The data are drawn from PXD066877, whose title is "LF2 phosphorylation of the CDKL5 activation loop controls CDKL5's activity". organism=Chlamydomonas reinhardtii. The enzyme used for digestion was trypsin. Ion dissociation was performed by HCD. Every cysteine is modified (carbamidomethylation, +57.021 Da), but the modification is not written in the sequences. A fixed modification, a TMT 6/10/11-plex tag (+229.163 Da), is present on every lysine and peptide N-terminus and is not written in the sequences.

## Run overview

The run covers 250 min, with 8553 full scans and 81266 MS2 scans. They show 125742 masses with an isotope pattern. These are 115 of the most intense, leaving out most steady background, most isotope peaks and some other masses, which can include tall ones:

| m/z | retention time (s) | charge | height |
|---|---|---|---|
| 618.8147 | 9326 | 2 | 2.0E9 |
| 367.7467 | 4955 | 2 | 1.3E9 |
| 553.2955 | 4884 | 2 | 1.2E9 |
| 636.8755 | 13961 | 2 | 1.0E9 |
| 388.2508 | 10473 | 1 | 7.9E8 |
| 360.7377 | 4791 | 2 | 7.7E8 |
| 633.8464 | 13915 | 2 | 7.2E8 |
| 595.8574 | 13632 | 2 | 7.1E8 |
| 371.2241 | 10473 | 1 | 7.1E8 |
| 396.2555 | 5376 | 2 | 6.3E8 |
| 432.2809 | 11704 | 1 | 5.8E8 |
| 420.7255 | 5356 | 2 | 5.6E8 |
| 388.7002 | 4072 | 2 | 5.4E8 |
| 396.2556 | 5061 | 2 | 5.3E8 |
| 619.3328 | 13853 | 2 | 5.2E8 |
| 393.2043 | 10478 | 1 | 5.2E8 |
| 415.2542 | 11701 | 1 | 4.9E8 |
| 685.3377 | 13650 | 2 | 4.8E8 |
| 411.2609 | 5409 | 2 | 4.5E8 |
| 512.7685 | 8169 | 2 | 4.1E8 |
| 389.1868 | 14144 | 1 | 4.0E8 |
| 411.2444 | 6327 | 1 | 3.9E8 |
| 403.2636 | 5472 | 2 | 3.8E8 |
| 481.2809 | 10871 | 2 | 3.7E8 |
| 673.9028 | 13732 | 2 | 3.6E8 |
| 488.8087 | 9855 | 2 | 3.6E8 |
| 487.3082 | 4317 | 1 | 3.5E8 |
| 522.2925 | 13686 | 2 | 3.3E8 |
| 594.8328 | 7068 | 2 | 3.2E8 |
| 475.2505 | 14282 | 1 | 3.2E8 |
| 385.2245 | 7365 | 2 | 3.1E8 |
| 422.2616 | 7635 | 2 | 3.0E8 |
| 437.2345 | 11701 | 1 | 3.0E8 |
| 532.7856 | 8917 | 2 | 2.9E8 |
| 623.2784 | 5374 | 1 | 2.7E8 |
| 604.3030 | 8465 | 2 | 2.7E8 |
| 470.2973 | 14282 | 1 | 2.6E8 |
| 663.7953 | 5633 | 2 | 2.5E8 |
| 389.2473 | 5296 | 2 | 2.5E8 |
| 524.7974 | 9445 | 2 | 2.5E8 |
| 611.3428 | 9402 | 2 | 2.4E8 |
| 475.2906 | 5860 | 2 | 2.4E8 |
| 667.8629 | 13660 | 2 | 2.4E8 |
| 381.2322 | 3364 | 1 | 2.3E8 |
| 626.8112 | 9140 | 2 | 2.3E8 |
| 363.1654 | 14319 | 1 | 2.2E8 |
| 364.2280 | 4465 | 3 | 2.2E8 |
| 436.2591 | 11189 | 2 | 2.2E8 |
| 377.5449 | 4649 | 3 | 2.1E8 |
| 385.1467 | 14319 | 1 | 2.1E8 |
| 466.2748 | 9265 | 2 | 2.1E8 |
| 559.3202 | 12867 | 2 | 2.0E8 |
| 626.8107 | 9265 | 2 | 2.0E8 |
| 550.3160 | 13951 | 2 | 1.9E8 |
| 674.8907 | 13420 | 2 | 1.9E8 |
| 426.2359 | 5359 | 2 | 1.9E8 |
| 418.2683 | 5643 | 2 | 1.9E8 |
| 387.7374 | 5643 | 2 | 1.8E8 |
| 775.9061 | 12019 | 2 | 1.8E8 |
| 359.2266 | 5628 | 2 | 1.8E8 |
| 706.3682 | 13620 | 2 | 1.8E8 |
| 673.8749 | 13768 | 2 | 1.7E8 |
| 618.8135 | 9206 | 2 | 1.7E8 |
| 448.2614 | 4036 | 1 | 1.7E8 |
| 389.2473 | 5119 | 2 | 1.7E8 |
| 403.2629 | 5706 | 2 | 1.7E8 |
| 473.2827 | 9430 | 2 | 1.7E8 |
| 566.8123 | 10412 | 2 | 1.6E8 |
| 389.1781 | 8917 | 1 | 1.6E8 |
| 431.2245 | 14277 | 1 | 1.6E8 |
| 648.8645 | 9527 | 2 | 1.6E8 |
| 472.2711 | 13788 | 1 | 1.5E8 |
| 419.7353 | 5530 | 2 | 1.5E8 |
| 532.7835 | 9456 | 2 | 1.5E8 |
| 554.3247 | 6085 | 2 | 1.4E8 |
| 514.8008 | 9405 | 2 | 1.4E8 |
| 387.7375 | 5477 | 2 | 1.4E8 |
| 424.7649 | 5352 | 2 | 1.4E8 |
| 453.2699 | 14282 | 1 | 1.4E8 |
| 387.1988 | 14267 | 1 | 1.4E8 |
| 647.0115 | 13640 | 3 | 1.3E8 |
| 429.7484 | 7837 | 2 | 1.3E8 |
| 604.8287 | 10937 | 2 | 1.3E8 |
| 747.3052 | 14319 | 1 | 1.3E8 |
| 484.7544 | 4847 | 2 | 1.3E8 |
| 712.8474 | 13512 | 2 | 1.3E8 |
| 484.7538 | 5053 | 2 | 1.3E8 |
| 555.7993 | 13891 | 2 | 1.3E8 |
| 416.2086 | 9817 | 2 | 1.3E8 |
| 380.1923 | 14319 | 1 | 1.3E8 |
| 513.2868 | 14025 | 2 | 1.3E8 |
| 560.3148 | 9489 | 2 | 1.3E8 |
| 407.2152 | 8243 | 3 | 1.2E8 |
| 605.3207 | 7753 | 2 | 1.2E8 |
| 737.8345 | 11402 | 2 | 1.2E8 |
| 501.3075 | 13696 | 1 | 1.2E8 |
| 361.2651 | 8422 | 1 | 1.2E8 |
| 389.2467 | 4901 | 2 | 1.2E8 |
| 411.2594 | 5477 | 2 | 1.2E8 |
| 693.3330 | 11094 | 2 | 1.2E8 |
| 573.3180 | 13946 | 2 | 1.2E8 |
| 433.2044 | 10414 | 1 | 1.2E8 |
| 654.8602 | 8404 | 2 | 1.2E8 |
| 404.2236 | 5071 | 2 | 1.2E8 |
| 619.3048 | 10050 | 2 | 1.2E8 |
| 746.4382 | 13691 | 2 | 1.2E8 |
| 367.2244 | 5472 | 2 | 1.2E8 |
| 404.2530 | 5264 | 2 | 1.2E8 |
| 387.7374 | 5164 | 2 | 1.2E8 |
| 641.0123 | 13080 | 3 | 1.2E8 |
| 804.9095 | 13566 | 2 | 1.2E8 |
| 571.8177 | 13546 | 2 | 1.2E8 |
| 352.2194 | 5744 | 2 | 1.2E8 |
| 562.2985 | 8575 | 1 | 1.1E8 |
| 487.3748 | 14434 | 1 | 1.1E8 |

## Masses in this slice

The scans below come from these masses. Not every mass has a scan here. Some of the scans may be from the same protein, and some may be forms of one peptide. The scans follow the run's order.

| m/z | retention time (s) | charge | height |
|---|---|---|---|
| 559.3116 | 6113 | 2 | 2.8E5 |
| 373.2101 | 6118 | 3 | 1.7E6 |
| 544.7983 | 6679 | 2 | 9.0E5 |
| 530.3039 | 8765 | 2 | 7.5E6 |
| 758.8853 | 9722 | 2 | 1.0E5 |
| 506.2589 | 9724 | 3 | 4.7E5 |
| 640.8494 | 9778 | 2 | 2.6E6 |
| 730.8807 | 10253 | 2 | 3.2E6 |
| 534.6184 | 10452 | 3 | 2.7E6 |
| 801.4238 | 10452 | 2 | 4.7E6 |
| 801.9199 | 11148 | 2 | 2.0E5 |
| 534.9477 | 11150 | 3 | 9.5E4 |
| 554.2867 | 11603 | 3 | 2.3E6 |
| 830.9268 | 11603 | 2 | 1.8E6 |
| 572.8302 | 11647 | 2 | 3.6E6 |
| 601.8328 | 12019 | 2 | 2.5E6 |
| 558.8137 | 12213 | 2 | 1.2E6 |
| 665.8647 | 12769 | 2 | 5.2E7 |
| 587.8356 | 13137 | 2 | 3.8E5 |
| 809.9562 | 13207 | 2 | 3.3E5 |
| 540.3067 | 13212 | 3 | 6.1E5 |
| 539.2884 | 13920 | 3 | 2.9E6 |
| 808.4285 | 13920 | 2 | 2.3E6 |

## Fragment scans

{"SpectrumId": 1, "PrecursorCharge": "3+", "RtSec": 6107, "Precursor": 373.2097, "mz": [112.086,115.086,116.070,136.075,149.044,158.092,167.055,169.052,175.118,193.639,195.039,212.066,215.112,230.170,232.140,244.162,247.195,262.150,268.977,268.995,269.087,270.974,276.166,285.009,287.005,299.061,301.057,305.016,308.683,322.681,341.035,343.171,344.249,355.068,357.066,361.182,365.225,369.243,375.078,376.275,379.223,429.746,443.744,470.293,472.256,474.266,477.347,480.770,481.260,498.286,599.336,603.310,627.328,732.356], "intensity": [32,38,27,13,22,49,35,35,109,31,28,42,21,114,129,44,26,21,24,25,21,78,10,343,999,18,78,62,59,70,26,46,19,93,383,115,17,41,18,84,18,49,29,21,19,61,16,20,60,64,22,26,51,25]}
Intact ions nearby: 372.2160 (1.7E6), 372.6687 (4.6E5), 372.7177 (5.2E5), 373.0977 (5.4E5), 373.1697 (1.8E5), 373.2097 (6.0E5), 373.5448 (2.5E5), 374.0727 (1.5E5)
Sequences that fit: {"REELEGR": 0.99}
Ions assigned:
| m/z | ion |
|---|---|
| 112.086 | immonium R-NH3 |
| 158.092 | y1-NH3 |
| 175.118 | y1 |
| 193.639 | b1^2+ |
| 215.112 | y2-NH3 |
| 230.170 | whole tag |
| 232.140 | y2 |
| 322.681 | b3^2+ |
| 343.171 | y3-H2O |
| 361.182 | y3 |
| 379.223 | b4^2+ |
| 443.744 | b5^2+ |
| 472.256 | b6^2+ |
| 474.266 | y4 |
| 498.286 | b2-NH3 |
| 603.310 | y5 |
| 627.328 | b3-NH3 |
| 732.356 | y6 |

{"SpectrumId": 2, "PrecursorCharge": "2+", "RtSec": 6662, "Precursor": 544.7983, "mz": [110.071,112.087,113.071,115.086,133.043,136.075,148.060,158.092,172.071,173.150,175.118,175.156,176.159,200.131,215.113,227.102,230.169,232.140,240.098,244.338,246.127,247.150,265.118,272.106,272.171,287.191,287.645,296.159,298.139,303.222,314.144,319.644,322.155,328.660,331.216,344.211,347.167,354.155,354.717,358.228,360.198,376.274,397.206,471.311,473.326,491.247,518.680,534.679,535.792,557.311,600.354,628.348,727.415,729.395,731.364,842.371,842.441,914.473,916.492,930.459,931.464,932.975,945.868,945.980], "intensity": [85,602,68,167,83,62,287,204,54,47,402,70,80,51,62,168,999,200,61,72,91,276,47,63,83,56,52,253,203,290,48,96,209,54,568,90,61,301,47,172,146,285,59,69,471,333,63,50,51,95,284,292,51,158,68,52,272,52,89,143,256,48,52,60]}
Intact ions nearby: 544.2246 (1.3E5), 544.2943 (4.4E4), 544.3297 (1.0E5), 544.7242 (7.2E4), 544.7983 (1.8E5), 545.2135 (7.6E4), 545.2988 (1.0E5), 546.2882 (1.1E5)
Sequences that fit: {"QLEEQGR": 0.80}
Ions assigned:
| m/z | ion |
|---|---|
| 112.087 | immonium R-NH3 |
| 158.092 | y1-NH3 |
| 175.118 | y1 |
| 215.113 | y2-NH3 |
| 230.169 | whole tag |
| 232.140 | y2 |
| 358.228 | b1 |
| 360.198 | y3 |
| 471.311 | b2 |
| 535.792 | parent-H2O^2+ |
| 600.354 | b3 |
| 729.395 | b4 |
| 731.364 | y6 |
| 914.473 | b6 |

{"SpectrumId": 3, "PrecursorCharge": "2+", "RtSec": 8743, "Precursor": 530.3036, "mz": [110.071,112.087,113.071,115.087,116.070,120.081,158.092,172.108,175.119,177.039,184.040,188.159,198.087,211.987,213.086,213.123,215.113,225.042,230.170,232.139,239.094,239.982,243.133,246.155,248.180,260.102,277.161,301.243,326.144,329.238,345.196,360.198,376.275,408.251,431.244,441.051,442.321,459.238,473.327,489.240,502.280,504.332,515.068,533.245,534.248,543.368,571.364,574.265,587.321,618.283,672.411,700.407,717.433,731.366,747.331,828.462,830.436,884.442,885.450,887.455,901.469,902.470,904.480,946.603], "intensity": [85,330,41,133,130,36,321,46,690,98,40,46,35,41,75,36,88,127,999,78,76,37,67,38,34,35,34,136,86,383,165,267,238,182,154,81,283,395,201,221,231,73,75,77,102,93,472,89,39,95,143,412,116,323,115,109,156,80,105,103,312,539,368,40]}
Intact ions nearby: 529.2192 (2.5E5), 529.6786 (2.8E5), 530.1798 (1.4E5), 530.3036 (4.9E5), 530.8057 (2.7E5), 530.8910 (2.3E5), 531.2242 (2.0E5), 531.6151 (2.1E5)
Sequences that fit: {"VLEEQGR": 0.99}
Ions assigned:
| m/z | ion |
|---|---|
| 112.087 | immonium R-NH3 |
| 158.092 | y1-NH3 |
| 175.119 | y1 |
| 215.113 | y2-NH3 |
| 230.170 | whole tag |
| 232.139 | y2 |
| 301.243 | a1 |
| 329.238 | b1 |
| 360.198 | y3 |
| 442.321 | b2 |
| 489.240 | y4 |
| 543.368 | a3 |
| 571.364 | b3 |
| 618.283 | y5 |
| 672.411 | a4 |
| 700.407 | b4 |
| 731.366 | y6 |
| 828.462 | b5 |

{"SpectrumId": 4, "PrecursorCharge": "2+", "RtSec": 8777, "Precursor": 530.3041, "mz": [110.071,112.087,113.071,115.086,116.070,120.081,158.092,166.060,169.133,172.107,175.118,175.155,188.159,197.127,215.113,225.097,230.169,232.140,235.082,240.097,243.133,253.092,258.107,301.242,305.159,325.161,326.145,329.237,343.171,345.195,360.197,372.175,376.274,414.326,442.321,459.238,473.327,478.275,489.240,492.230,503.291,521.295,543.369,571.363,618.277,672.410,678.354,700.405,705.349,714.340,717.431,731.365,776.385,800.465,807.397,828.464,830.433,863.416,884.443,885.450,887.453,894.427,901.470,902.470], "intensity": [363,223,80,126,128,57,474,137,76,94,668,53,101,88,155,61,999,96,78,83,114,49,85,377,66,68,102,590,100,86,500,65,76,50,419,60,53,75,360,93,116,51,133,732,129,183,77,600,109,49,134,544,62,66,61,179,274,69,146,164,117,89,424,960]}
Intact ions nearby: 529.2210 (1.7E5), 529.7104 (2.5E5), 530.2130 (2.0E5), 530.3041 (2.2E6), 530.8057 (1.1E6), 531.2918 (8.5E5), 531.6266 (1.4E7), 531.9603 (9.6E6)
Same precursor as scan 3. The peaks in common include scan 3's b4, b5, y1, y2, y3, y4, y5 and y6.
Sequences that fit: {"VLEEQGR": 0.99}
Ions assigned:
| m/z | ion |
|---|---|
| 112.087 | immonium R-NH3 |
| 158.092 | y1-NH3 |
| 175.118 | y1 |
| 215.113 | y2-NH3 |
| 230.169 | whole tag |
| 232.140 | y2 |
| 240.097 | internal-EQ-H2O |
| 243.133 | internal-LE |
| 258.107 | internal-EQ |
| 301.242 | a1 |
| 329.237 | b1 |
| 343.171 | y3-NH3 |
| 360.197 | y3 |
| 372.175 | internal-LEE |
| 414.326 | a2 |
| 442.321 | b2 |
| 489.240 | y4 |
| 521.295 | parent-H2O^2+ |
| 543.369 | a3 |
| 571.363 | b3 |
| 618.277 | y5 |
| 672.410 | a4 |
| 700.405 | b4 |
| 714.340 | y6-NH3 |
| 731.365 | y6 |
| 800.465 | a5 |
| 828.464 | b5 |

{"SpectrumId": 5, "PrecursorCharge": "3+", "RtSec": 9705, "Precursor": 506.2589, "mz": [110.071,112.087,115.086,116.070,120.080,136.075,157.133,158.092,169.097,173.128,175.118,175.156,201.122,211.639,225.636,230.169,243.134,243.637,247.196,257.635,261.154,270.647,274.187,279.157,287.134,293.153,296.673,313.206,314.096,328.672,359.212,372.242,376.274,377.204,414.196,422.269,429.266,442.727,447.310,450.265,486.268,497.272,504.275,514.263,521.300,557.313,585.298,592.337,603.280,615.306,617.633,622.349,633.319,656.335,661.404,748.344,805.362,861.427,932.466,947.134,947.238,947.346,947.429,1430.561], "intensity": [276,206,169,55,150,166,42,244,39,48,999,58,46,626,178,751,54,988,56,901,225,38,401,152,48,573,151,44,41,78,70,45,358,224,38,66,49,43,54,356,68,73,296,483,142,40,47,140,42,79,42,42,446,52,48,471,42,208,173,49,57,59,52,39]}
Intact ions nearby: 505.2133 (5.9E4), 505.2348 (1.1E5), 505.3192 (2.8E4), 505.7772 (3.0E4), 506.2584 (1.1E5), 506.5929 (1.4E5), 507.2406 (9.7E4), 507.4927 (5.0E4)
Sequences that fit: {"M[+15.9949]HAALDESLER": 0.99}
Ions assigned:
| m/z | ion |
|---|---|
| 110.071 | immonium H |
| 112.087 | immonium R-NH3 |
| 158.092 | y1-NH3 |
| 173.128 | internal-SL-CO |
| 175.118 | y1 |
| 201.122 | internal-SL |
| 230.169 | whole tag |
| 243.134 | internal-LE |
| 243.637 | y4-H2O^2+ |
| 257.635 | b2^2+ |
| 287.134 | y2-NH3 |
| 293.153 | b3^2+ |
| 328.672 | b4^2+ |
| 377.204 | b1 |
| 442.727 | b6^2+ |
| 450.265 | b2-CH4SO |
| 486.268 | a2 |
| 504.275 | y4 |
| 514.263 | b2 |
| 521.300 | b3-CH4SO |
| 585.298 | b3 |
| 592.337 | b4-CH4SO |
| 615.306 | y5-H2O |
| 633.319 | y5 |
| 656.335 | b4 |
| 748.344 | y6 |
| 861.427 | y7 |
| 932.466 | y8 |

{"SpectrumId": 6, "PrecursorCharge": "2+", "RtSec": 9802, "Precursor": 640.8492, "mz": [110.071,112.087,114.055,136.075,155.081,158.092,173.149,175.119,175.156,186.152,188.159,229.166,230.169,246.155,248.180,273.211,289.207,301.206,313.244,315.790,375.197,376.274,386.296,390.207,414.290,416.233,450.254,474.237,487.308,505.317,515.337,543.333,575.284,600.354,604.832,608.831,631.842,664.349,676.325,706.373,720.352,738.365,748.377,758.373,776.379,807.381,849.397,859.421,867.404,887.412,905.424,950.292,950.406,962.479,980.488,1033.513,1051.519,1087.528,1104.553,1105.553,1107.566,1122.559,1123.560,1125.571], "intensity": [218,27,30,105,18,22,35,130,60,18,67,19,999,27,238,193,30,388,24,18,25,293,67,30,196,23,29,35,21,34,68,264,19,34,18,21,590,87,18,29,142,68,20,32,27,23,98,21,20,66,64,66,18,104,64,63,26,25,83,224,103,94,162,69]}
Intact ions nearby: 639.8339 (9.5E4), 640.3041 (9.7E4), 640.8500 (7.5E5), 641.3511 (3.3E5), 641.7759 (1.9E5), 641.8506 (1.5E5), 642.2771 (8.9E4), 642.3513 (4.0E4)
Sequences that fit: unassigned

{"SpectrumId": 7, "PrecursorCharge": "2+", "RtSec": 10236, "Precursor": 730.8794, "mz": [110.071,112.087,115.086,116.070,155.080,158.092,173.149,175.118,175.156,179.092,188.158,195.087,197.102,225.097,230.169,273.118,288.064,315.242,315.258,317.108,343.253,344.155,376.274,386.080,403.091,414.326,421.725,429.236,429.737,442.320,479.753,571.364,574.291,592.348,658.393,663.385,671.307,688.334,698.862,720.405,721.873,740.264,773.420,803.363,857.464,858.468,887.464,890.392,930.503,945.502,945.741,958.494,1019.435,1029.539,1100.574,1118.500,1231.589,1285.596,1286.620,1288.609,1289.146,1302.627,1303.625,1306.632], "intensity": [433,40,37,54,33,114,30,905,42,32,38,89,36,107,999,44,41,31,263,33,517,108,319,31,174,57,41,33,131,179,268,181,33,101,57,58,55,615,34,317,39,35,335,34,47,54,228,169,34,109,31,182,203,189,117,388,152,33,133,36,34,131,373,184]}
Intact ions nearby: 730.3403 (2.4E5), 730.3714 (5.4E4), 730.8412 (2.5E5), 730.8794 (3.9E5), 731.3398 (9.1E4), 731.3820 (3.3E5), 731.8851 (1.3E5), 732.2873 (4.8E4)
Sequences that fit: {"LVESDNAAAADR": 0.99}
Ions assigned:
| m/z | ion |
|---|---|
| 112.087 | immonium R-NH3 |
| 158.092 | y1-NH3 |
| 175.118 | y1 |
| 230.169 | whole tag |
| 273.118 | y2-NH3 |
| 315.258 | a1 |
| 317.108 | internal-SDN |
| 343.253 | b1 |
| 344.155 | y3-NH3 |
| 414.326 | a2 |
| 442.320 | b2 |
| 571.364 | b3 |
| 574.291 | y6 |
| 658.393 | b4 |
| 671.307 | y7-NH3 |
| 688.334 | y7 |
| 721.873 | parent-H2O^2+ |
| 773.420 | b5 |
| 803.363 | y8 |
| 887.464 | b6 |
| 890.392 | y9 |
| 930.503 | a7 |
| 958.494 | b7 |
| 1019.435 | y10 |
| 1029.539 | b8 |
| 1100.574 | b9 |
| 1118.500 | y11 |

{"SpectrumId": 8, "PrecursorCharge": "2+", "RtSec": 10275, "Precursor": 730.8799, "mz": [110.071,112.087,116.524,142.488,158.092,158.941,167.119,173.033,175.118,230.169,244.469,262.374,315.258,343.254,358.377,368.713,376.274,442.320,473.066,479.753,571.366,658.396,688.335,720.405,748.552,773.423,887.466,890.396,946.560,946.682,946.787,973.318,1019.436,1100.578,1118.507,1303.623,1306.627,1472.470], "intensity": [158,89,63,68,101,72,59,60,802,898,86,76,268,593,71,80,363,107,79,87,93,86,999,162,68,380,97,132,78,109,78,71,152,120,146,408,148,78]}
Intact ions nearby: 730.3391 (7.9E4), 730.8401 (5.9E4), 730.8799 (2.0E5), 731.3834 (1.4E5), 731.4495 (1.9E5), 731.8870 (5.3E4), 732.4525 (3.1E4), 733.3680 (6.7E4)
The same precursor as scan 7. Recurring here: scan 7's b5, b6, b9, y1, y7, y9, y10 and y11.
Sequences that fit: {"LVESDNAAAADR": 0.99}
Ions assigned:
| m/z | ion |
|---|---|
| 112.087 | immonium R-NH3 |
| 158.092 | y1-NH3 |
| 175.118 | y1 |
| 230.169 | whole tag |
| 315.258 | a1 |
| 343.254 | b1 |
| 442.320 | b2 |
| 571.366 | b3 |
| 658.396 | b4 |
| 688.335 | y7 |
| 773.423 | b5 |
| 887.466 | b6 |
| 890.396 | y9 |
| 1019.436 | y10 |
| 1100.578 | b9 |
| 1118.507 | y11 |

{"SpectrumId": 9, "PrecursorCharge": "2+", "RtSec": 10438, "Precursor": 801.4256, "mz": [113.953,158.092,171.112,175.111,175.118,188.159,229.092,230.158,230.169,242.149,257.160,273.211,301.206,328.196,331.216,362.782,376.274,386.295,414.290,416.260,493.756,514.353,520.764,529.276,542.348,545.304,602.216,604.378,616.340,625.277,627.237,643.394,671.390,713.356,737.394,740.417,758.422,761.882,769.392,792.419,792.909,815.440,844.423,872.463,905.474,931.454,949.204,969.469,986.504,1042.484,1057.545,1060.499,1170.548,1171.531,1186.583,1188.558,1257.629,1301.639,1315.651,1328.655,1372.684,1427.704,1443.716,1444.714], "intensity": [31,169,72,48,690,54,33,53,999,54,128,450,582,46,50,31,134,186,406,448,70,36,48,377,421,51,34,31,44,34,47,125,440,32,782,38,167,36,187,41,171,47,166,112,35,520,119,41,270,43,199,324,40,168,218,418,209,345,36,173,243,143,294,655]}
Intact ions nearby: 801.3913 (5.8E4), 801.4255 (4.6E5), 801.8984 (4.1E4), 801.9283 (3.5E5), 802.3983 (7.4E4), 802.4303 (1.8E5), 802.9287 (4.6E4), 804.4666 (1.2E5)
Sequences that fit: {"ALQESGGNAEAAVR": 0.99}
Ions assigned:
| m/z | ion |
|---|---|
| 158.092 | y1-NH3 |
| 171.112 | internal-AV |
| 175.118 | y1 |
| 229.092 | internal-GGN |
| 230.169 | whole tag |
| 242.149 | internal-LQ |
| 257.160 | y2-NH3 |
| 273.211 | a1 |
| 301.206 | b1 |
| 328.196 | y3-NH3 |
| 386.295 | a2 |
| 414.290 | b2 |
| 416.260 | y4 |
| 514.353 | a3 |
| 542.348 | b3 |
| 545.304 | y5 |
| 616.340 | y6 |
| 643.394 | a4 |
| 671.390 | b4 |
| 713.356 | y7-NH3 |
| 740.417 | b5-H2O |
| 758.422 | b5 |
| 769.392 | y8-H2O |
| 792.419 | parent-H2O^2+ |
| 792.909 | parent-NH3^2+ |
| 815.440 | b6 |
| 844.423 | y9 |
| 872.463 | b7 |
| 931.454 | y10 |
| 986.504 | b8 |
| 1042.484 | y11-H2O |
| 1057.545 | b9 |
| 1060.499 | y11 |
| 1170.548 | y12-H2O |
| 1171.531 | y12-NH3 |
| 1186.583 | b10 |
| 1188.558 | y12 |
| 1257.629 | b11 |
| 1301.639 | y13 |
| 1328.655 | b12 |

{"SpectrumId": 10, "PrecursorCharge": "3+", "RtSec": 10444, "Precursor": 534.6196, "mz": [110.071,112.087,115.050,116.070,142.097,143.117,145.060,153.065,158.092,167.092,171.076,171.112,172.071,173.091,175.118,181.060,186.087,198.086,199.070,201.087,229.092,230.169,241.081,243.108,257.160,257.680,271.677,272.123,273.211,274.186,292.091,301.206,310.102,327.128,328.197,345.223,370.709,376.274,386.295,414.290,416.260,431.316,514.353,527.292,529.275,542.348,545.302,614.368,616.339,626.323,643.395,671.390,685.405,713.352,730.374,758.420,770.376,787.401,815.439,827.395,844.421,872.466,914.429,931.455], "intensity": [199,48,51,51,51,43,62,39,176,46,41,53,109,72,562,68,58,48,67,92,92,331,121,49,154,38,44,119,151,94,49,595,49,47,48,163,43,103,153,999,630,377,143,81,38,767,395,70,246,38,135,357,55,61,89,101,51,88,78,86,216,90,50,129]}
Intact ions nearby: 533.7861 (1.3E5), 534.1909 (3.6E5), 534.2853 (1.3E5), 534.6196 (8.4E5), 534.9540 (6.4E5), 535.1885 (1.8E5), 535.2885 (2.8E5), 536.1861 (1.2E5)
Same neutral mass as scan 9, at another charge and at about the same time. The peaks in common include scan 9's b6, b7, y1, y4, y5, y6, y9 and y10.
Sequences that fit: {"ALQESGGNAEAAVR": 0.99}
Ions assigned:
| m/z | ion |
|---|---|
| 112.087 | immonium R-NH3 |
| 115.050 | internal-GG |
| 143.117 | internal-AV-CO |
| 145.060 | internal-SG |
| 158.092 | y1-NH3 |
| 171.112 | internal-AV |
| 172.071 | internal-GN |
| 173.091 | internal-AE-CO |
| 175.118 | y1 |
| 186.087 | internal-NA |
| 201.087 | internal-AE |
| 229.092 | internal-GGN |
| 230.169 | whole tag |
| 243.108 | internal-GNA |
| 257.160 | y2-NH3 |
| 272.123 | internal-AEA |
| 273.211 | a1 |
| 274.186 | y2 |
| 301.206 | b1 |
| 328.197 | y3-NH3 |
| 345.223 | y3 |
| 386.295 | a2 |
| 414.290 | b2 |
| 416.260 | y4 |
| 514.353 | a3 |
| 527.292 | y5-H2O |
| 542.348 | b3 |
| 545.302 | y5 |
| 616.339 | y6 |
| 643.395 | a4 |
| 671.390 | b4 |
| 713.352 | y7-NH3 |
| 730.374 | y7 |
| 758.420 | b5 |
| 770.376 | y8-NH3 |
| 787.401 | y8 |
| 815.439 | b6 |
| 827.395 | y9-NH3 |
| 844.421 | y9 |
| 872.466 | b7 |
| 914.429 | y10-NH3 |
| 931.455 | y10 |

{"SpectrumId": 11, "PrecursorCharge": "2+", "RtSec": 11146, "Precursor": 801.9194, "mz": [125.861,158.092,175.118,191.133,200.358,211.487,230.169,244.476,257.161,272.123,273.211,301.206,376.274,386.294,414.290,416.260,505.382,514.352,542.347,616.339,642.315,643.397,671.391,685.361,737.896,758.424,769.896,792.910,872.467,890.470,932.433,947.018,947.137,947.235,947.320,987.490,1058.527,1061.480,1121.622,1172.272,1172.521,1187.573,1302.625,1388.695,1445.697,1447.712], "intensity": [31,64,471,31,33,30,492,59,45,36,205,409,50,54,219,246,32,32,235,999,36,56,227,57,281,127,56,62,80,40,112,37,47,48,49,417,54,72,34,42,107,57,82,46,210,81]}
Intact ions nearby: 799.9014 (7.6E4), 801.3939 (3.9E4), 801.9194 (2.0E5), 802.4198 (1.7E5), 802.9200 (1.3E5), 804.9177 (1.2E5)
Compared with scan 10, the neutral mass is about 0.99 Da heavier. Recurring here: scan 10's b2, b3, b4, b5, b7, y1, y4 and y6. Moved by the same mass: scan 10's y10 to 932.433.
Sequences that fit: {"ALQESGGN[+0.9840]AEAAVR": 0.99}
Ions assigned:
| m/z | ion |
|---|---|
| 158.092 | y1-NH3 |
| 175.118 | y1 |
| 230.169 | whole tag |
| 257.161 | y2-NH3 |
| 272.123 | internal-AEA |
| 273.211 | a1 |
| 301.206 | b1 |
| 386.294 | a2 |
| 414.290 | b2 |
| 416.260 | y4 |
| 514.352 | a3 |
| 542.347 | b3 |
| 616.339 | y6 |
| 643.397 | a4 |
| 671.391 | b4 |
| 758.424 | b5 |
| 792.910 | parent-H2O^2+ |
| 872.467 | b7 |
| 932.433 | y10 |
| 987.490 | b8 |
| 1058.527 | b9 |
| 1061.480 | y11 |
| 1172.521 | y12-NH3 |
| 1187.573 | b10 |
| 1302.625 | y13 |

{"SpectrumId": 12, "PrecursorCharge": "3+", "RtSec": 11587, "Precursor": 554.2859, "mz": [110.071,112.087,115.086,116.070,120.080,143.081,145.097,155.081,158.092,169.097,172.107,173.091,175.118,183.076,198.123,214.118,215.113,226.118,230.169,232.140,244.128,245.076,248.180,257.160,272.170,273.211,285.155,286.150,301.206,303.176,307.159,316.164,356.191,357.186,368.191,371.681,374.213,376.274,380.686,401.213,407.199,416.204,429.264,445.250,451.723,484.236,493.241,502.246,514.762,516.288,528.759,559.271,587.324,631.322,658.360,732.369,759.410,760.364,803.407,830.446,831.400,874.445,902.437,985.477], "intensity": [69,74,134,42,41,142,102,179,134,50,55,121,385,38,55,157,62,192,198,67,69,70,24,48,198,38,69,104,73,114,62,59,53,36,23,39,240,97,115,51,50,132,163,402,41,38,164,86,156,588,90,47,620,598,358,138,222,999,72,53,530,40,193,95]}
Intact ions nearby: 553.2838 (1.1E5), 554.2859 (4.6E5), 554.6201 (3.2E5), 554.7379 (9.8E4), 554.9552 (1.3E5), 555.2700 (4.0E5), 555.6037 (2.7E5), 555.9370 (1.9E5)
Sequences that fit: {"AQSDEAATAAAAAAGR": 0.99}
Ions assigned:
| m/z | ion |
|---|---|
| 112.087 | immonium R-NH3 |
| 115.086 | internal-AA-CO |
| 143.081 | internal-AA |
| 145.097 | internal-AT-CO |
| 155.081 | internal-AT-H2O |
| 158.092 | y1-NH3 |
| 173.091 | internal-AT |
| 175.118 | y1 |
| 214.118 | internal-AAA |
| 215.113 | y2-NH3 |
| 226.118 | internal-AAT-H2O |
| 230.169 | whole tag |
| 232.140 | y2 |
| 244.128 | internal-AAT |
| 245.076 | internal-DE |
| 273.211 | a1 |
| 285.155 | internal-AAAA |
| 286.150 | y3-NH3 |
| 301.206 | b1 |
| 303.176 | y3 |
| 357.186 | y4-NH3 |
| 374.213 | y4 |
| 429.264 | b2 |
| 445.250 | y5 |
| 587.324 | y7 |
| 631.322 | b4 |
| 658.360 | y8 |
| 732.369 | a5 |
| 759.410 | y9 |
| 760.364 | b5 |
| 803.407 | a6 |
| 830.446 | y10 |
| 831.400 | b6 |
| 874.445 | a7 |
| 902.437 | b7 |
| 985.477 | b8-H2O |

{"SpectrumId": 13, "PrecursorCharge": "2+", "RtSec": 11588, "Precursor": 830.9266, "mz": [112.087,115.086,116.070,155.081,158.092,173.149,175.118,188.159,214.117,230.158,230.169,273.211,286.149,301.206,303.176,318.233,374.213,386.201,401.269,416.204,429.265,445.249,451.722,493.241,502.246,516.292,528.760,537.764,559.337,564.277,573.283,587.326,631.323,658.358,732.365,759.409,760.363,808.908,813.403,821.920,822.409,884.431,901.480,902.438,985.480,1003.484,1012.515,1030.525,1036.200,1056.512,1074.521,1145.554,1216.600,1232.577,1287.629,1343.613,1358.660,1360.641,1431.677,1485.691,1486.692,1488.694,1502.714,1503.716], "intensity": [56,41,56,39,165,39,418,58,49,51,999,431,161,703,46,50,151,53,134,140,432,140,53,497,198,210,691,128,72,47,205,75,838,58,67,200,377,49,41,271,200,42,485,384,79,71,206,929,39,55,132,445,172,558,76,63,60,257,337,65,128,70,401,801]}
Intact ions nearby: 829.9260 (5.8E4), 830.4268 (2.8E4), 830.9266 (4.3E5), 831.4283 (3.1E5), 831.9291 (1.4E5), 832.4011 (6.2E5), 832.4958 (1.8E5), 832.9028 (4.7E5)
The same neutral mass as scan 12, in a different charge state and at about the same time. Shared peaks include scan 12's b7, y1, y3, y4, y5, y7, y8 and y9.
Sequences that fit: {"AQSDEAATAAAAAAGR": 0.99}
Ions assigned:
| m/z | ion |
|---|---|
| 112.087 | immonium R-NH3 |
| 158.092 | y1-NH3 |
| 175.118 | y1 |
| 214.117 | internal-AAA |
| 230.169 | whole tag |
| 273.211 | a1 |
| 286.149 | y3-NH3 |
| 301.206 | b1 |
| 303.176 | y3 |
| 374.213 | y4 |
| 401.269 | a2 |
| 429.265 | b2 |
| 445.249 | y5 |
| 516.292 | b3 |
| 564.277 | y13-H2O^2+ |
| 573.283 | y13^2+ |
| 587.326 | y7 |
| 631.323 | b4 |
| 658.358 | y8 |
| 732.365 | a5 |
| 759.409 | y9 |
| 760.363 | b5 |
| 821.920 | parent-H2O^2+ |
| 822.409 | parent-NH3^2+ |
| 884.431 | b7-H2O |
| 901.480 | y11 |
| 902.438 | b7 |
| 985.480 | b8-H2O |
| 1003.484 | b8 |
| 1012.515 | y12-H2O |
| 1030.525 | y12 |
| 1056.512 | b9-H2O |
| 1074.521 | b9 |
| 1145.554 | b10 |
| 1216.600 | b11 |
| 1232.577 | y14 |
| 1287.629 | b12 |
| 1343.613 | y15-NH3 |
| 1358.660 | b13 |
| 1360.641 | y15 |

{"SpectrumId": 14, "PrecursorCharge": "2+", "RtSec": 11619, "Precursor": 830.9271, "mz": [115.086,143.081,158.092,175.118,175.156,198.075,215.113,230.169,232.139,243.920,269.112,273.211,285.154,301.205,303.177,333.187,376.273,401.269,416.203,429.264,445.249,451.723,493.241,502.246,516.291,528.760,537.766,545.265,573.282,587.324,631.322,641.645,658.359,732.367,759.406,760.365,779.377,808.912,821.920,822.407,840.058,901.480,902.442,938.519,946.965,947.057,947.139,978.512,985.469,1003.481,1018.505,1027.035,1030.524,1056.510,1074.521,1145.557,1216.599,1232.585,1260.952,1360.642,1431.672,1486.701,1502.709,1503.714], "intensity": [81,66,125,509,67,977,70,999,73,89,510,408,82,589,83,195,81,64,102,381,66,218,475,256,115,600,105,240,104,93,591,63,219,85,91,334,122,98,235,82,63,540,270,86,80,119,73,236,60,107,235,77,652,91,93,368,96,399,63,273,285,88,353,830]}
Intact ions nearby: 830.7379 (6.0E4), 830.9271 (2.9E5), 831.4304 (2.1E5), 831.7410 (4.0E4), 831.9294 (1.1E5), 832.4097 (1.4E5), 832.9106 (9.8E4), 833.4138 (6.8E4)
The same precursor as scan 13. Recurring here: that scan's y7, y8, y9, y11, y12, y13^2+, y14 and y15.
Sequences that fit: {"AQSDEAATAAAAAAGR": 0.99}
Ions assigned:
| m/z | ion |
|---|---|
| 115.086 | internal-AA-CO |
| 143.081 | internal-AA |
| 158.092 | y1-NH3 |
| 175.118 | y1 |
| 215.113 | y2-NH3 |
| 230.169 | whole tag |
| 232.139 | y2 |
| 273.211 | a1 |
| 285.154 | internal-AAAA |
| 301.205 | b1 |
| 303.177 | y3 |
| 401.269 | a2 |
| 429.264 | b2 |
| 445.249 | y5 |
| 516.291 | b3 |
| 573.282 | y13^2+ |
| 587.324 | y7 |
| 631.322 | b4 |
| 658.359 | y8 |
| 732.367 | a5 |
| 759.406 | y9 |
| 760.365 | b5 |
| 821.920 | parent-H2O^2+ |
| 822.407 | parent-NH3^2+ |
| 901.480 | y11 |
| 902.442 | b7 |
| 985.469 | b8-H2O |
| 1003.481 | b8 |
| 1030.524 | y12 |
| 1056.510 | b9-H2O |
| 1074.521 | b9 |
| 1145.557 | b10 |
| 1216.599 | b11 |
| 1232.585 | y14 |
| 1360.642 | y15 |

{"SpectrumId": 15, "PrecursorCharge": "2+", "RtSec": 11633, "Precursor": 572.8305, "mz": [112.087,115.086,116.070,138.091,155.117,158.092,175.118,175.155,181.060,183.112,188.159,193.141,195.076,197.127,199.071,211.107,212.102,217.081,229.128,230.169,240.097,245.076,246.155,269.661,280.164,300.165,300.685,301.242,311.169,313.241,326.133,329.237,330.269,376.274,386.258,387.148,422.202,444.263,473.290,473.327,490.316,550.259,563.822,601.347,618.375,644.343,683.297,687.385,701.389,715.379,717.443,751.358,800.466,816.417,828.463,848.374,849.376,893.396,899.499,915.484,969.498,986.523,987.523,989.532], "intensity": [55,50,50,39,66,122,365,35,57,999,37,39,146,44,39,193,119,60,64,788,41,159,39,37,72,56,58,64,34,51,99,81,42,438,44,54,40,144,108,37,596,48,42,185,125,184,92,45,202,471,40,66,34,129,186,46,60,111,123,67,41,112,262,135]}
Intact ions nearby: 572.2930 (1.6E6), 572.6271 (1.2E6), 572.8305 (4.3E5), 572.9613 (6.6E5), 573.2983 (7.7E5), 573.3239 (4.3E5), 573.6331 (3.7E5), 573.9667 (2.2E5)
Sequences that fit: {"VDEAALAAR": 0.99}
Ions assigned:
| m/z | ion |
|---|---|
| 112.087 | immonium R-NH3 |
| 158.092 | y1-NH3 |
| 175.118 | y1 |
| 229.128 | y2-NH3 |
| 230.169 | whole tag |
| 246.155 | y2 |
| 300.165 | y3-NH3 |
| 301.242 | a1 |
| 329.237 | b1 |
| 387.148 | internal-DEAA |
| 444.263 | b2 |
| 563.822 | parent-H2O^2+ |
| 644.343 | b4 |
| 687.385 | a5 |
| 701.389 | y7 |
| 715.379 | b5 |
| 800.466 | a6 |
| 816.417 | y8 |
| 828.463 | b6 |
| 899.499 | b7 |

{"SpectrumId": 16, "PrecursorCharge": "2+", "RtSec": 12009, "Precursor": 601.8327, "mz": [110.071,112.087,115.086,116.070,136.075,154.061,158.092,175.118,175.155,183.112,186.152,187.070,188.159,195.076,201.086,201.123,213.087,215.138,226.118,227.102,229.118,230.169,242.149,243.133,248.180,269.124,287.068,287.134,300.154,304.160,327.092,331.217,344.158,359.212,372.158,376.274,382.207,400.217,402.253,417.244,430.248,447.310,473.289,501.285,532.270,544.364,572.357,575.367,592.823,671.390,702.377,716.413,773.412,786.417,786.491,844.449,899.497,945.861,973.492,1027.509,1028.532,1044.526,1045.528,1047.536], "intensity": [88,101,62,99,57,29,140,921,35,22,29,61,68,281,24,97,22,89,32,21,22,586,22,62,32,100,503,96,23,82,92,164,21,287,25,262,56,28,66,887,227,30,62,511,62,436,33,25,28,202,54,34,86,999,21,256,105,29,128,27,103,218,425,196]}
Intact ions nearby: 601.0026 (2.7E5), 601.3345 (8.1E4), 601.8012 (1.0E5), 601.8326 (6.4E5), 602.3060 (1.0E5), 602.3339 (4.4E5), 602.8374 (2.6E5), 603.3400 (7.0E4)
Sequences that fit: {"EAAVADLER": 0.99}
Ions assigned:
| m/z | ion |
|---|---|
| 112.087 | immonium R-NH3 |
| 158.092 | y1-NH3 |
| 175.118 | y1 |
| 187.070 | internal-AD |
| 201.123 | internal-DL-CO |
| 215.138 | internal-LE-CO |
| 229.118 | internal-DL |
| 230.169 | whole tag |
| 242.149 | internal-AAV |
| 243.133 | internal-LE |
| 287.134 | y2-NH3 |
| 300.154 | internal-ADL |
| 304.160 | y2 |
| 331.217 | a1 |
| 359.212 | b1 |
| 400.217 | y3-NH3 |
| 402.253 | a2 |
| 417.244 | y3 |
| 430.248 | b2 |
| 473.289 | a3 |
| 501.285 | b3 |
| 532.270 | y4 |
| 592.823 | parent-H2O^2+ |
| 671.390 | b5 |
| 702.377 | y6 |
| 773.412 | y7 |
| 786.417 | b6 |
| 844.449 | y8 |
| 899.497 | b7 |

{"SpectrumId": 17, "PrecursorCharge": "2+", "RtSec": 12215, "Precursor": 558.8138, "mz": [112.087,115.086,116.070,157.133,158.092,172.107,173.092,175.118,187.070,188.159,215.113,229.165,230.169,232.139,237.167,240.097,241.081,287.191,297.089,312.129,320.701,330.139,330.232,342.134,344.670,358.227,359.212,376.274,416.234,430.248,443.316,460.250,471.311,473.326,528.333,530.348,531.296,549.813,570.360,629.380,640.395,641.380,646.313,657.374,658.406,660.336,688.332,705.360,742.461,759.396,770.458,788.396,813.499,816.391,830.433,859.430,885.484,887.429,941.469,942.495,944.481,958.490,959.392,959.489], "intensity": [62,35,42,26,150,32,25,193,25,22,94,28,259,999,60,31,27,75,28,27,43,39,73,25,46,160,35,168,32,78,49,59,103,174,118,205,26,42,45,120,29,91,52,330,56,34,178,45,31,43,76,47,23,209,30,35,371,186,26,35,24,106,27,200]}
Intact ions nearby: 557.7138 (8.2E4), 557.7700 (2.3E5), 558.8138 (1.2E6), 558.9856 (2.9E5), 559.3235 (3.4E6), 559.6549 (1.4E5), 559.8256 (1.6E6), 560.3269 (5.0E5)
Sequences that fit: {"GALGELDGR": 0.99}
Ions assigned:
| m/z | ion |
|---|---|
| 112.087 | immonium R-NH3 |
| 158.092 | y1-NH3 |
| 175.118 | y1 |
| 187.070 | internal-GE |
| 215.113 | y2-NH3 |
| 230.169 | whole tag |
| 232.139 | y2 |
| 287.191 | b1 |
| 330.139 | y3-NH3 |
| 330.232 | a2 |
| 358.227 | b2 |
| 443.316 | a3 |
| 460.250 | y4 |
| 471.311 | b3 |
| 528.333 | b4 |
| 629.380 | a5 |
| 646.313 | y6 |
| 657.374 | b5 |
| 742.461 | a6 |
| 759.396 | y7 |
| 770.458 | b6 |
| 830.433 | y8 |
| 885.484 | b7 |

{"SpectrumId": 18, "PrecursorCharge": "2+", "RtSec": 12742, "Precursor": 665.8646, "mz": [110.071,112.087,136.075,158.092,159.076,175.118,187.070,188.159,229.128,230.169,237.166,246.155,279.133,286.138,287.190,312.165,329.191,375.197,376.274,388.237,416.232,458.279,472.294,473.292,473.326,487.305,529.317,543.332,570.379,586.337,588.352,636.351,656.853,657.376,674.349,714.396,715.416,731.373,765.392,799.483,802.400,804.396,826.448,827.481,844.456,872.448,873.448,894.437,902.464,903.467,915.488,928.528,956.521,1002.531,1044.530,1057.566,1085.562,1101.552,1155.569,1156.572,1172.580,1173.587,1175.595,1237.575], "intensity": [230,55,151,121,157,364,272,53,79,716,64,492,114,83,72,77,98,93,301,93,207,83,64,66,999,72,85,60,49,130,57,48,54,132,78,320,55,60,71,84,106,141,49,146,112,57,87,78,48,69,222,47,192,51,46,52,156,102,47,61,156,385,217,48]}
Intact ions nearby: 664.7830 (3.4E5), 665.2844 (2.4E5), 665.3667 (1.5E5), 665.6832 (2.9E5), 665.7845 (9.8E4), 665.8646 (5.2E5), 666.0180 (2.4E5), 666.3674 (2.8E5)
Sequences that fit: {"GELGAGLEEAR": 0.99}
Ions assigned:
| m/z | ion |
|---|---|
| 112.087 | immonium R-NH3 |
| 158.092 | y1-NH3 |
| 175.118 | y1 |
| 229.128 | y2-NH3 |
| 230.169 | whole tag |
| 246.155 | y2 |
| 287.190 | b1 |
| 375.197 | y3 |
| 388.237 | a2 |
| 416.232 | b2 |
| 529.317 | b3 |
| 586.337 | b4 |
| 656.853 | parent-H2O^2+ |
| 657.376 | b5 |
| 674.349 | y6 |
| 714.396 | b6 |
| 799.483 | a7 |
| 802.400 | y8 |
| 827.481 | b7 |
| 915.488 | y9 |
| 928.528 | a8 |
| 956.521 | b8 |
| 1044.530 | y10 |
| 1057.566 | a9 |
| 1085.562 | b9 |

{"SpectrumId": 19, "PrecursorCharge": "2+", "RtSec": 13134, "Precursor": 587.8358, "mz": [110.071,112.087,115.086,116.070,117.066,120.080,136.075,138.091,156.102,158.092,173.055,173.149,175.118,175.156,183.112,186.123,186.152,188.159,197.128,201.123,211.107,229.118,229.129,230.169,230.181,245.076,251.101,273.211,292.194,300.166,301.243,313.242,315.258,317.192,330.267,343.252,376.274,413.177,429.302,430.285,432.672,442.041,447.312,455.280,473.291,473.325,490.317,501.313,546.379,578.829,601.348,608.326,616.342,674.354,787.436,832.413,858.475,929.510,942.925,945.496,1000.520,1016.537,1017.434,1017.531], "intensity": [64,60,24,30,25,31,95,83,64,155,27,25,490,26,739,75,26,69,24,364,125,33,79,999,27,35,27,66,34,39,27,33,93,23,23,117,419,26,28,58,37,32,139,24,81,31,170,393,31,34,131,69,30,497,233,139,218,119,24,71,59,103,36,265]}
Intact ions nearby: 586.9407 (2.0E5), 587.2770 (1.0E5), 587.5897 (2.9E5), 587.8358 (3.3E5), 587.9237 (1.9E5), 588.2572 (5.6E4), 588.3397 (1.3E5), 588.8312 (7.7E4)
Sequences that fit: {"LSEDLAAAR": 0.99}
Ions assigned:
| m/z | ion |
|---|---|
| 112.087 | immonium R-NH3 |
| 158.092 | y1-NH3 |
| 175.118 | y1 |
| 229.129 | y2-NH3 |
| 230.169 | whole tag |
| 300.166 | y3-NH3 |
| 315.258 | a1 |
| 317.192 | y3 |
| 343.252 | b1 |
| 430.285 | b2 |
| 501.313 | y5 |
| 578.829 | parent-H2O^2+ |
| 616.342 | y6 |
| 674.354 | b4 |
| 787.436 | b5 |
| 832.413 | y8 |
| 858.475 | b6 |
| 929.510 | b7 |

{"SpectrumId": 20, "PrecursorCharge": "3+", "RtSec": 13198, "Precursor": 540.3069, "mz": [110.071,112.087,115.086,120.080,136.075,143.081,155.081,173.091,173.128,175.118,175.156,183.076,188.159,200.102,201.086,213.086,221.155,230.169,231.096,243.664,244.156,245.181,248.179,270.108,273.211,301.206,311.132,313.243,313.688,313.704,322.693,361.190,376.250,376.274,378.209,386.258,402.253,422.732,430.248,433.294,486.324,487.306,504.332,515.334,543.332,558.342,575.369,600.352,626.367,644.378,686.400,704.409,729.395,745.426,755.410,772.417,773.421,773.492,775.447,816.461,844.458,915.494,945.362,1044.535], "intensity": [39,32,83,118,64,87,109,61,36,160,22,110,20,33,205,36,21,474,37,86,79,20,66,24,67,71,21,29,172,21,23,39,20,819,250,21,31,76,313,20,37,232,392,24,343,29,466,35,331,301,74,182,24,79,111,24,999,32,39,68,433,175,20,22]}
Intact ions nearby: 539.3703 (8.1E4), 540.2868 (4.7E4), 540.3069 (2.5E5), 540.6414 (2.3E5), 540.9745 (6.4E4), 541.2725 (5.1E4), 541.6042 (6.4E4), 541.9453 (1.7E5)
Sequences that fit: {"AELTEAAEAQK": 0.99}
Ions assigned:
| m/z | ion |
|---|---|
| 115.086 | internal-AA-CO |
| 143.081 | internal-AA |
| 173.091 | internal-EA-CO |
| 183.076 | internal-EA-H2O |
| 200.102 | internal-AQ |
| 201.086 | internal-EA |
| 213.086 | internal-TE-H2O |
| 230.169 | whole tag |
| 231.096 | internal-TE |
| 244.156 | y2-NH3^2+ |
| 273.211 | a1 |
| 301.206 | b1 |
| 376.274 | y1 |
| 402.253 | a2 |
| 430.248 | b2 |
| 486.324 | y2-H2O |
| 487.306 | y2-NH3 |
| 504.332 | y2 |
| 515.334 | a3 |
| 543.332 | b3 |
| 558.342 | y3-NH3 |
| 575.369 | y3 |
| 626.367 | b4-H2O |
| 644.378 | b4 |
| 686.400 | y4-H2O |
| 704.409 | y4 |
| 745.426 | a5 |
| 755.410 | b5-H2O |
| 773.421 | b5 |
| 775.447 | y5 |
| 816.461 | a6 |
| 844.458 | b6 |
| 915.494 | b7 |
| 1044.535 | b8 |

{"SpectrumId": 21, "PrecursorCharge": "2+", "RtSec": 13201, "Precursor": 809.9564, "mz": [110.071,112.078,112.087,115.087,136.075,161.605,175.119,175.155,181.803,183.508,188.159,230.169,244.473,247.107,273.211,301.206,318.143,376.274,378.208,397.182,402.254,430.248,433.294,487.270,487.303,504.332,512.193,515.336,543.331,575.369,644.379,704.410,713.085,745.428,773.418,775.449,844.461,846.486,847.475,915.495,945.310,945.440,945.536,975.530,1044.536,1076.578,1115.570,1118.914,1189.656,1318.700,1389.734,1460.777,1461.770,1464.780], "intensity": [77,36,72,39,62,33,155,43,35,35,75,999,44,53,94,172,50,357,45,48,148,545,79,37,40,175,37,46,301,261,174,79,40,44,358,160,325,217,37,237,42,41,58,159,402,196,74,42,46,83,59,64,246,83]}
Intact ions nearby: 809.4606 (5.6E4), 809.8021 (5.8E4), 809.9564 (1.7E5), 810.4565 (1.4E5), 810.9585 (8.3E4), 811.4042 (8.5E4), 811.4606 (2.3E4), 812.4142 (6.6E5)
Same neutral mass as scan 20, in a different charge state and at about the same time. Recurring here: scan 20's b6, b7, b8, y1, y2, y3, y4 and y5.
Sequences that fit: {"AELTEAAEAQK": 0.99}
Ions assigned:
| m/z | ion |
|---|---|
| 230.169 | whole tag |
| 273.211 | a1 |
| 301.206 | b1 |
| 376.274 | y1 |
| 402.254 | a2 |
| 430.248 | b2 |
| 487.303 | y2-NH3 |
| 504.332 | y2 |
| 515.336 | a3 |
| 543.331 | b3 |
| 575.369 | y3 |
| 644.379 | b4 |
| 704.410 | y4 |
| 745.428 | a5 |
| 773.418 | b5 |
| 775.449 | y5 |
| 844.461 | b6 |
| 846.486 | y6 |
| 915.495 | b7 |
| 975.530 | y7 |
| 1044.536 | b8 |
| 1076.578 | y8 |
| 1115.570 | b9 |
| 1189.656 | y9 |
| 1318.700 | y10 |

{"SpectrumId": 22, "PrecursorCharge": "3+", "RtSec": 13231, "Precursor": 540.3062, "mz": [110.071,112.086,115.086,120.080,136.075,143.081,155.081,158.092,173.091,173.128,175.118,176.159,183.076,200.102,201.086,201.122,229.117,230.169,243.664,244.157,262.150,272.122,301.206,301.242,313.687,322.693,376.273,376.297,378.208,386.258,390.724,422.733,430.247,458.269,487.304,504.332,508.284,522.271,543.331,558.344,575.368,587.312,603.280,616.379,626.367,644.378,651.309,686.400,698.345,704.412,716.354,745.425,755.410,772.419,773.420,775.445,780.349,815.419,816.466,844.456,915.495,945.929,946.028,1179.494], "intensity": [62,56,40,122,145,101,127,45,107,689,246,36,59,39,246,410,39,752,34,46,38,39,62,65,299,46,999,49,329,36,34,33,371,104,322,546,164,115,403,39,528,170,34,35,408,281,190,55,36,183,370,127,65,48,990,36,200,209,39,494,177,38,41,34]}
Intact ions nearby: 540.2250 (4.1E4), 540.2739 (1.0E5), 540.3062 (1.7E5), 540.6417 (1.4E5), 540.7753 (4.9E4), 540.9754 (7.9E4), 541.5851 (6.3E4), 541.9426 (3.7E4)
The same neutral mass as scan 21, in a different charge state. Recurring here: scan 21's b5, b6, b7, y1, y2, y3, y4 and y5.
Sequences that fit: {"AELTEAAEAQK": 0.99}
Ions assigned:
| m/z | ion |
|---|---|
| 115.086 | internal-AA-CO |
| 143.081 | internal-AA |
| 173.091 | internal-EA-CO |
| 183.076 | internal-EA-H2O |
| 200.102 | internal-AQ |
| 201.086 | internal-EA |
| 230.169 | whole tag |
| 244.157 | y2-NH3^2+ |
| 272.122 | internal-EAA |
| 301.206 | b1 |
| 376.273 | y1 |
| 430.247 | b2 |
| 487.304 | y2-NH3 |
| 504.332 | y2 |
| 543.331 | b3 |
| 558.344 | y3-NH3 |
| 575.368 | y3 |
| 616.379 | a4 |
| 626.367 | b4-H2O |
| 644.378 | b4 |
| 686.400 | y4-H2O |
| 704.412 | y4 |
| 745.425 | a5 |
| 755.410 | b5-H2O |
| 773.420 | b5 |
| 775.445 | y5 |
| 816.466 | a6 |
| 844.456 | b6 |
| 915.495 | b7 |

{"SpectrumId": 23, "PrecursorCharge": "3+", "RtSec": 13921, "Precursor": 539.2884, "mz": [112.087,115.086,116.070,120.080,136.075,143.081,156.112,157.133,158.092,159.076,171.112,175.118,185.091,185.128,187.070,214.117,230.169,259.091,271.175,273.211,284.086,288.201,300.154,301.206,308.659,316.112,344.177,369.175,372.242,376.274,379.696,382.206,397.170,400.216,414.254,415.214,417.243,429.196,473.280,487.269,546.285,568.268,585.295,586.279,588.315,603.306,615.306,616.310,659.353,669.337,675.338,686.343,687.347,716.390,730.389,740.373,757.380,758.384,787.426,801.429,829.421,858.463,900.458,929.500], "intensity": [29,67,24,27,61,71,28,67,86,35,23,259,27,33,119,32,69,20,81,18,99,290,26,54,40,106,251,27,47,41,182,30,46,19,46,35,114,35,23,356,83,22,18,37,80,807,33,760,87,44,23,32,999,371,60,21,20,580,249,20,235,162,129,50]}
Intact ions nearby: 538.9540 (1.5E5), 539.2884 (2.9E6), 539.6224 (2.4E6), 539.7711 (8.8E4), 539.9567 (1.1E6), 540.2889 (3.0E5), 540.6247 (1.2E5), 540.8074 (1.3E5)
Sequences that fit: {"AADEAAAALGEELR": 0.99}
Ions assigned:
| m/z | ion |
|---|---|
| 112.087 | immonium R-NH3 |
| 115.086 | internal-AA-CO |
| 143.081 | internal-AA |
| 157.133 | internal-AL-CO |
| 158.092 | y1-NH3 |
| 159.076 | internal-AD-CO |
| 171.112 | internal-LG |
| 175.118 | y1 |
| 185.128 | internal-AL |
| 187.070 | internal-AD |
| 214.117 | internal-AAA |
| 230.169 | whole tag |
| 259.091 | internal-EE |
| 271.175 | y2-NH3 |
| 273.211 | a1 |
| 288.201 | y2 |
| 300.154 | internal-LGE |
| 301.206 | b1 |
| 316.112 | internal-ADE |
| 372.242 | b2 |
| 400.216 | y3-NH3 |
| 417.243 | y3 |
| 429.196 | internal-LGEE |
| 487.269 | b3 |
| 546.285 | y4 |
| 585.295 | y5-H2O |
| 586.279 | y5-NH3 |
| 588.315 | a4 |
| 603.306 | y5 |
| 616.310 | b4 |
| 659.353 | a5 |
| 669.337 | b5-H2O |
| 687.347 | b5 |
| 716.390 | y6 |
| 730.389 | a6 |
| 740.373 | b6-H2O |
| 758.384 | b6 |
| 787.426 | y7 |
| 801.429 | a7 |
| 829.421 | b7 |
| 858.463 | y8 |
| 900.458 | b8 |
| 929.500 | y9 |

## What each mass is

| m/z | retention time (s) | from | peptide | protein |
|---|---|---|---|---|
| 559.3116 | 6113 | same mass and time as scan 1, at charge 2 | REELEGR | Uncharacterized protein (A0A2K3CNK3) |
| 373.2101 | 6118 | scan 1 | REELEGR | Uncharacterized protein (A0A2K3CNK3) |
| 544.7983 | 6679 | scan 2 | QLEEQGR (uncertain) | Uncharacterized protein (A0A2K3CNK3), if the peptide is right |
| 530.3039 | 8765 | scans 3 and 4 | VLEEQGR | Uncharacterized protein (A0A2K3CNK3) |
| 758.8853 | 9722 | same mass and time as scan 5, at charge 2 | M[+15.9949]HAALDESLER | Uncharacterized protein (A0A2K3CNK3) |
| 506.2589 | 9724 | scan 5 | M[+15.9949]HAALDESLER | Uncharacterized protein (A0A2K3CNK3) |
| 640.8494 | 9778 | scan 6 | unassigned | - |
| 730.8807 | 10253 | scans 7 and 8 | LVESDNAAAADR | Uncharacterized protein (A0A2K3CNK3) |
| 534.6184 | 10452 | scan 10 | ALQESGGNAEAAVR | Uncharacterized protein (A0A2K3CNK3) |
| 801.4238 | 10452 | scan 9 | ALQESGGNAEAAVR | Uncharacterized protein (A0A2K3CNK3) |
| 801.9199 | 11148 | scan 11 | ALQESGGN[+0.9840]AEAAVR | Uncharacterized protein (A0A2K3CNK3) |
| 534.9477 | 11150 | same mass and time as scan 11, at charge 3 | ALQESGGN[+0.9840]AEAAVR | Uncharacterized protein (A0A2K3CNK3) |
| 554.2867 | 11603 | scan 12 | AQSDEAATAAAAAAGR | Uncharacterized protein (A0A2K3CNK3) |
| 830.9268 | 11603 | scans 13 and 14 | AQSDEAATAAAAAAGR | Uncharacterized protein (A0A2K3CNK3) |
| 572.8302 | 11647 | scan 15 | VDEAALAAR | Uncharacterized protein (A0A2K3CNK3) |
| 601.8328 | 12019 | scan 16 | EAAVADLER | Uncharacterized protein (A0A2K3CNK3) |
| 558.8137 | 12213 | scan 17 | GALGELDGR | Uncharacterized protein (A0A2K3CNK3) |
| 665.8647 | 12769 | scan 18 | GELGAGLEEAR | Uncharacterized protein (A0A2K3CNK3) |
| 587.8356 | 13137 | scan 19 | LSEDLAAAR | Uncharacterized protein (A0A2K3CNK3) |
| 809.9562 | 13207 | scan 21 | AELTEAAEAQK | Uncharacterized protein (A0A2K3CNK3) |
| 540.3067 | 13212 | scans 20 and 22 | AELTEAAEAQK | Uncharacterized protein (A0A2K3CNK3) |
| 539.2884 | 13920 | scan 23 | AADEAAAALGEELR | Uncharacterized protein (A0A2K3CNK3) |
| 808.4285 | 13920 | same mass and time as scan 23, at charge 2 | AADEAAAALGEELR | Uncharacterized protein (A0A2K3CNK3) |

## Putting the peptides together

- Scans 1, 3, 4, 5, 7, 8, 9, 10, 11, 12, 13, 14, 15, 16, 17, 18, 19, 20, 21, 22 and 23: 13 peptides of Uncharacterized protein (CHLRE_18g749797v5, A0A2K3CNK3). These scans cover residues 1042-1064, 1102-1108, 1154-1164, 1223-1233, 1382-1393, 1425-1449, 1529-1535, 1543-1556, 1699-1707, 1747-1755 and 1757-1767 of its 1801 residues. Scan 2 may belong here too.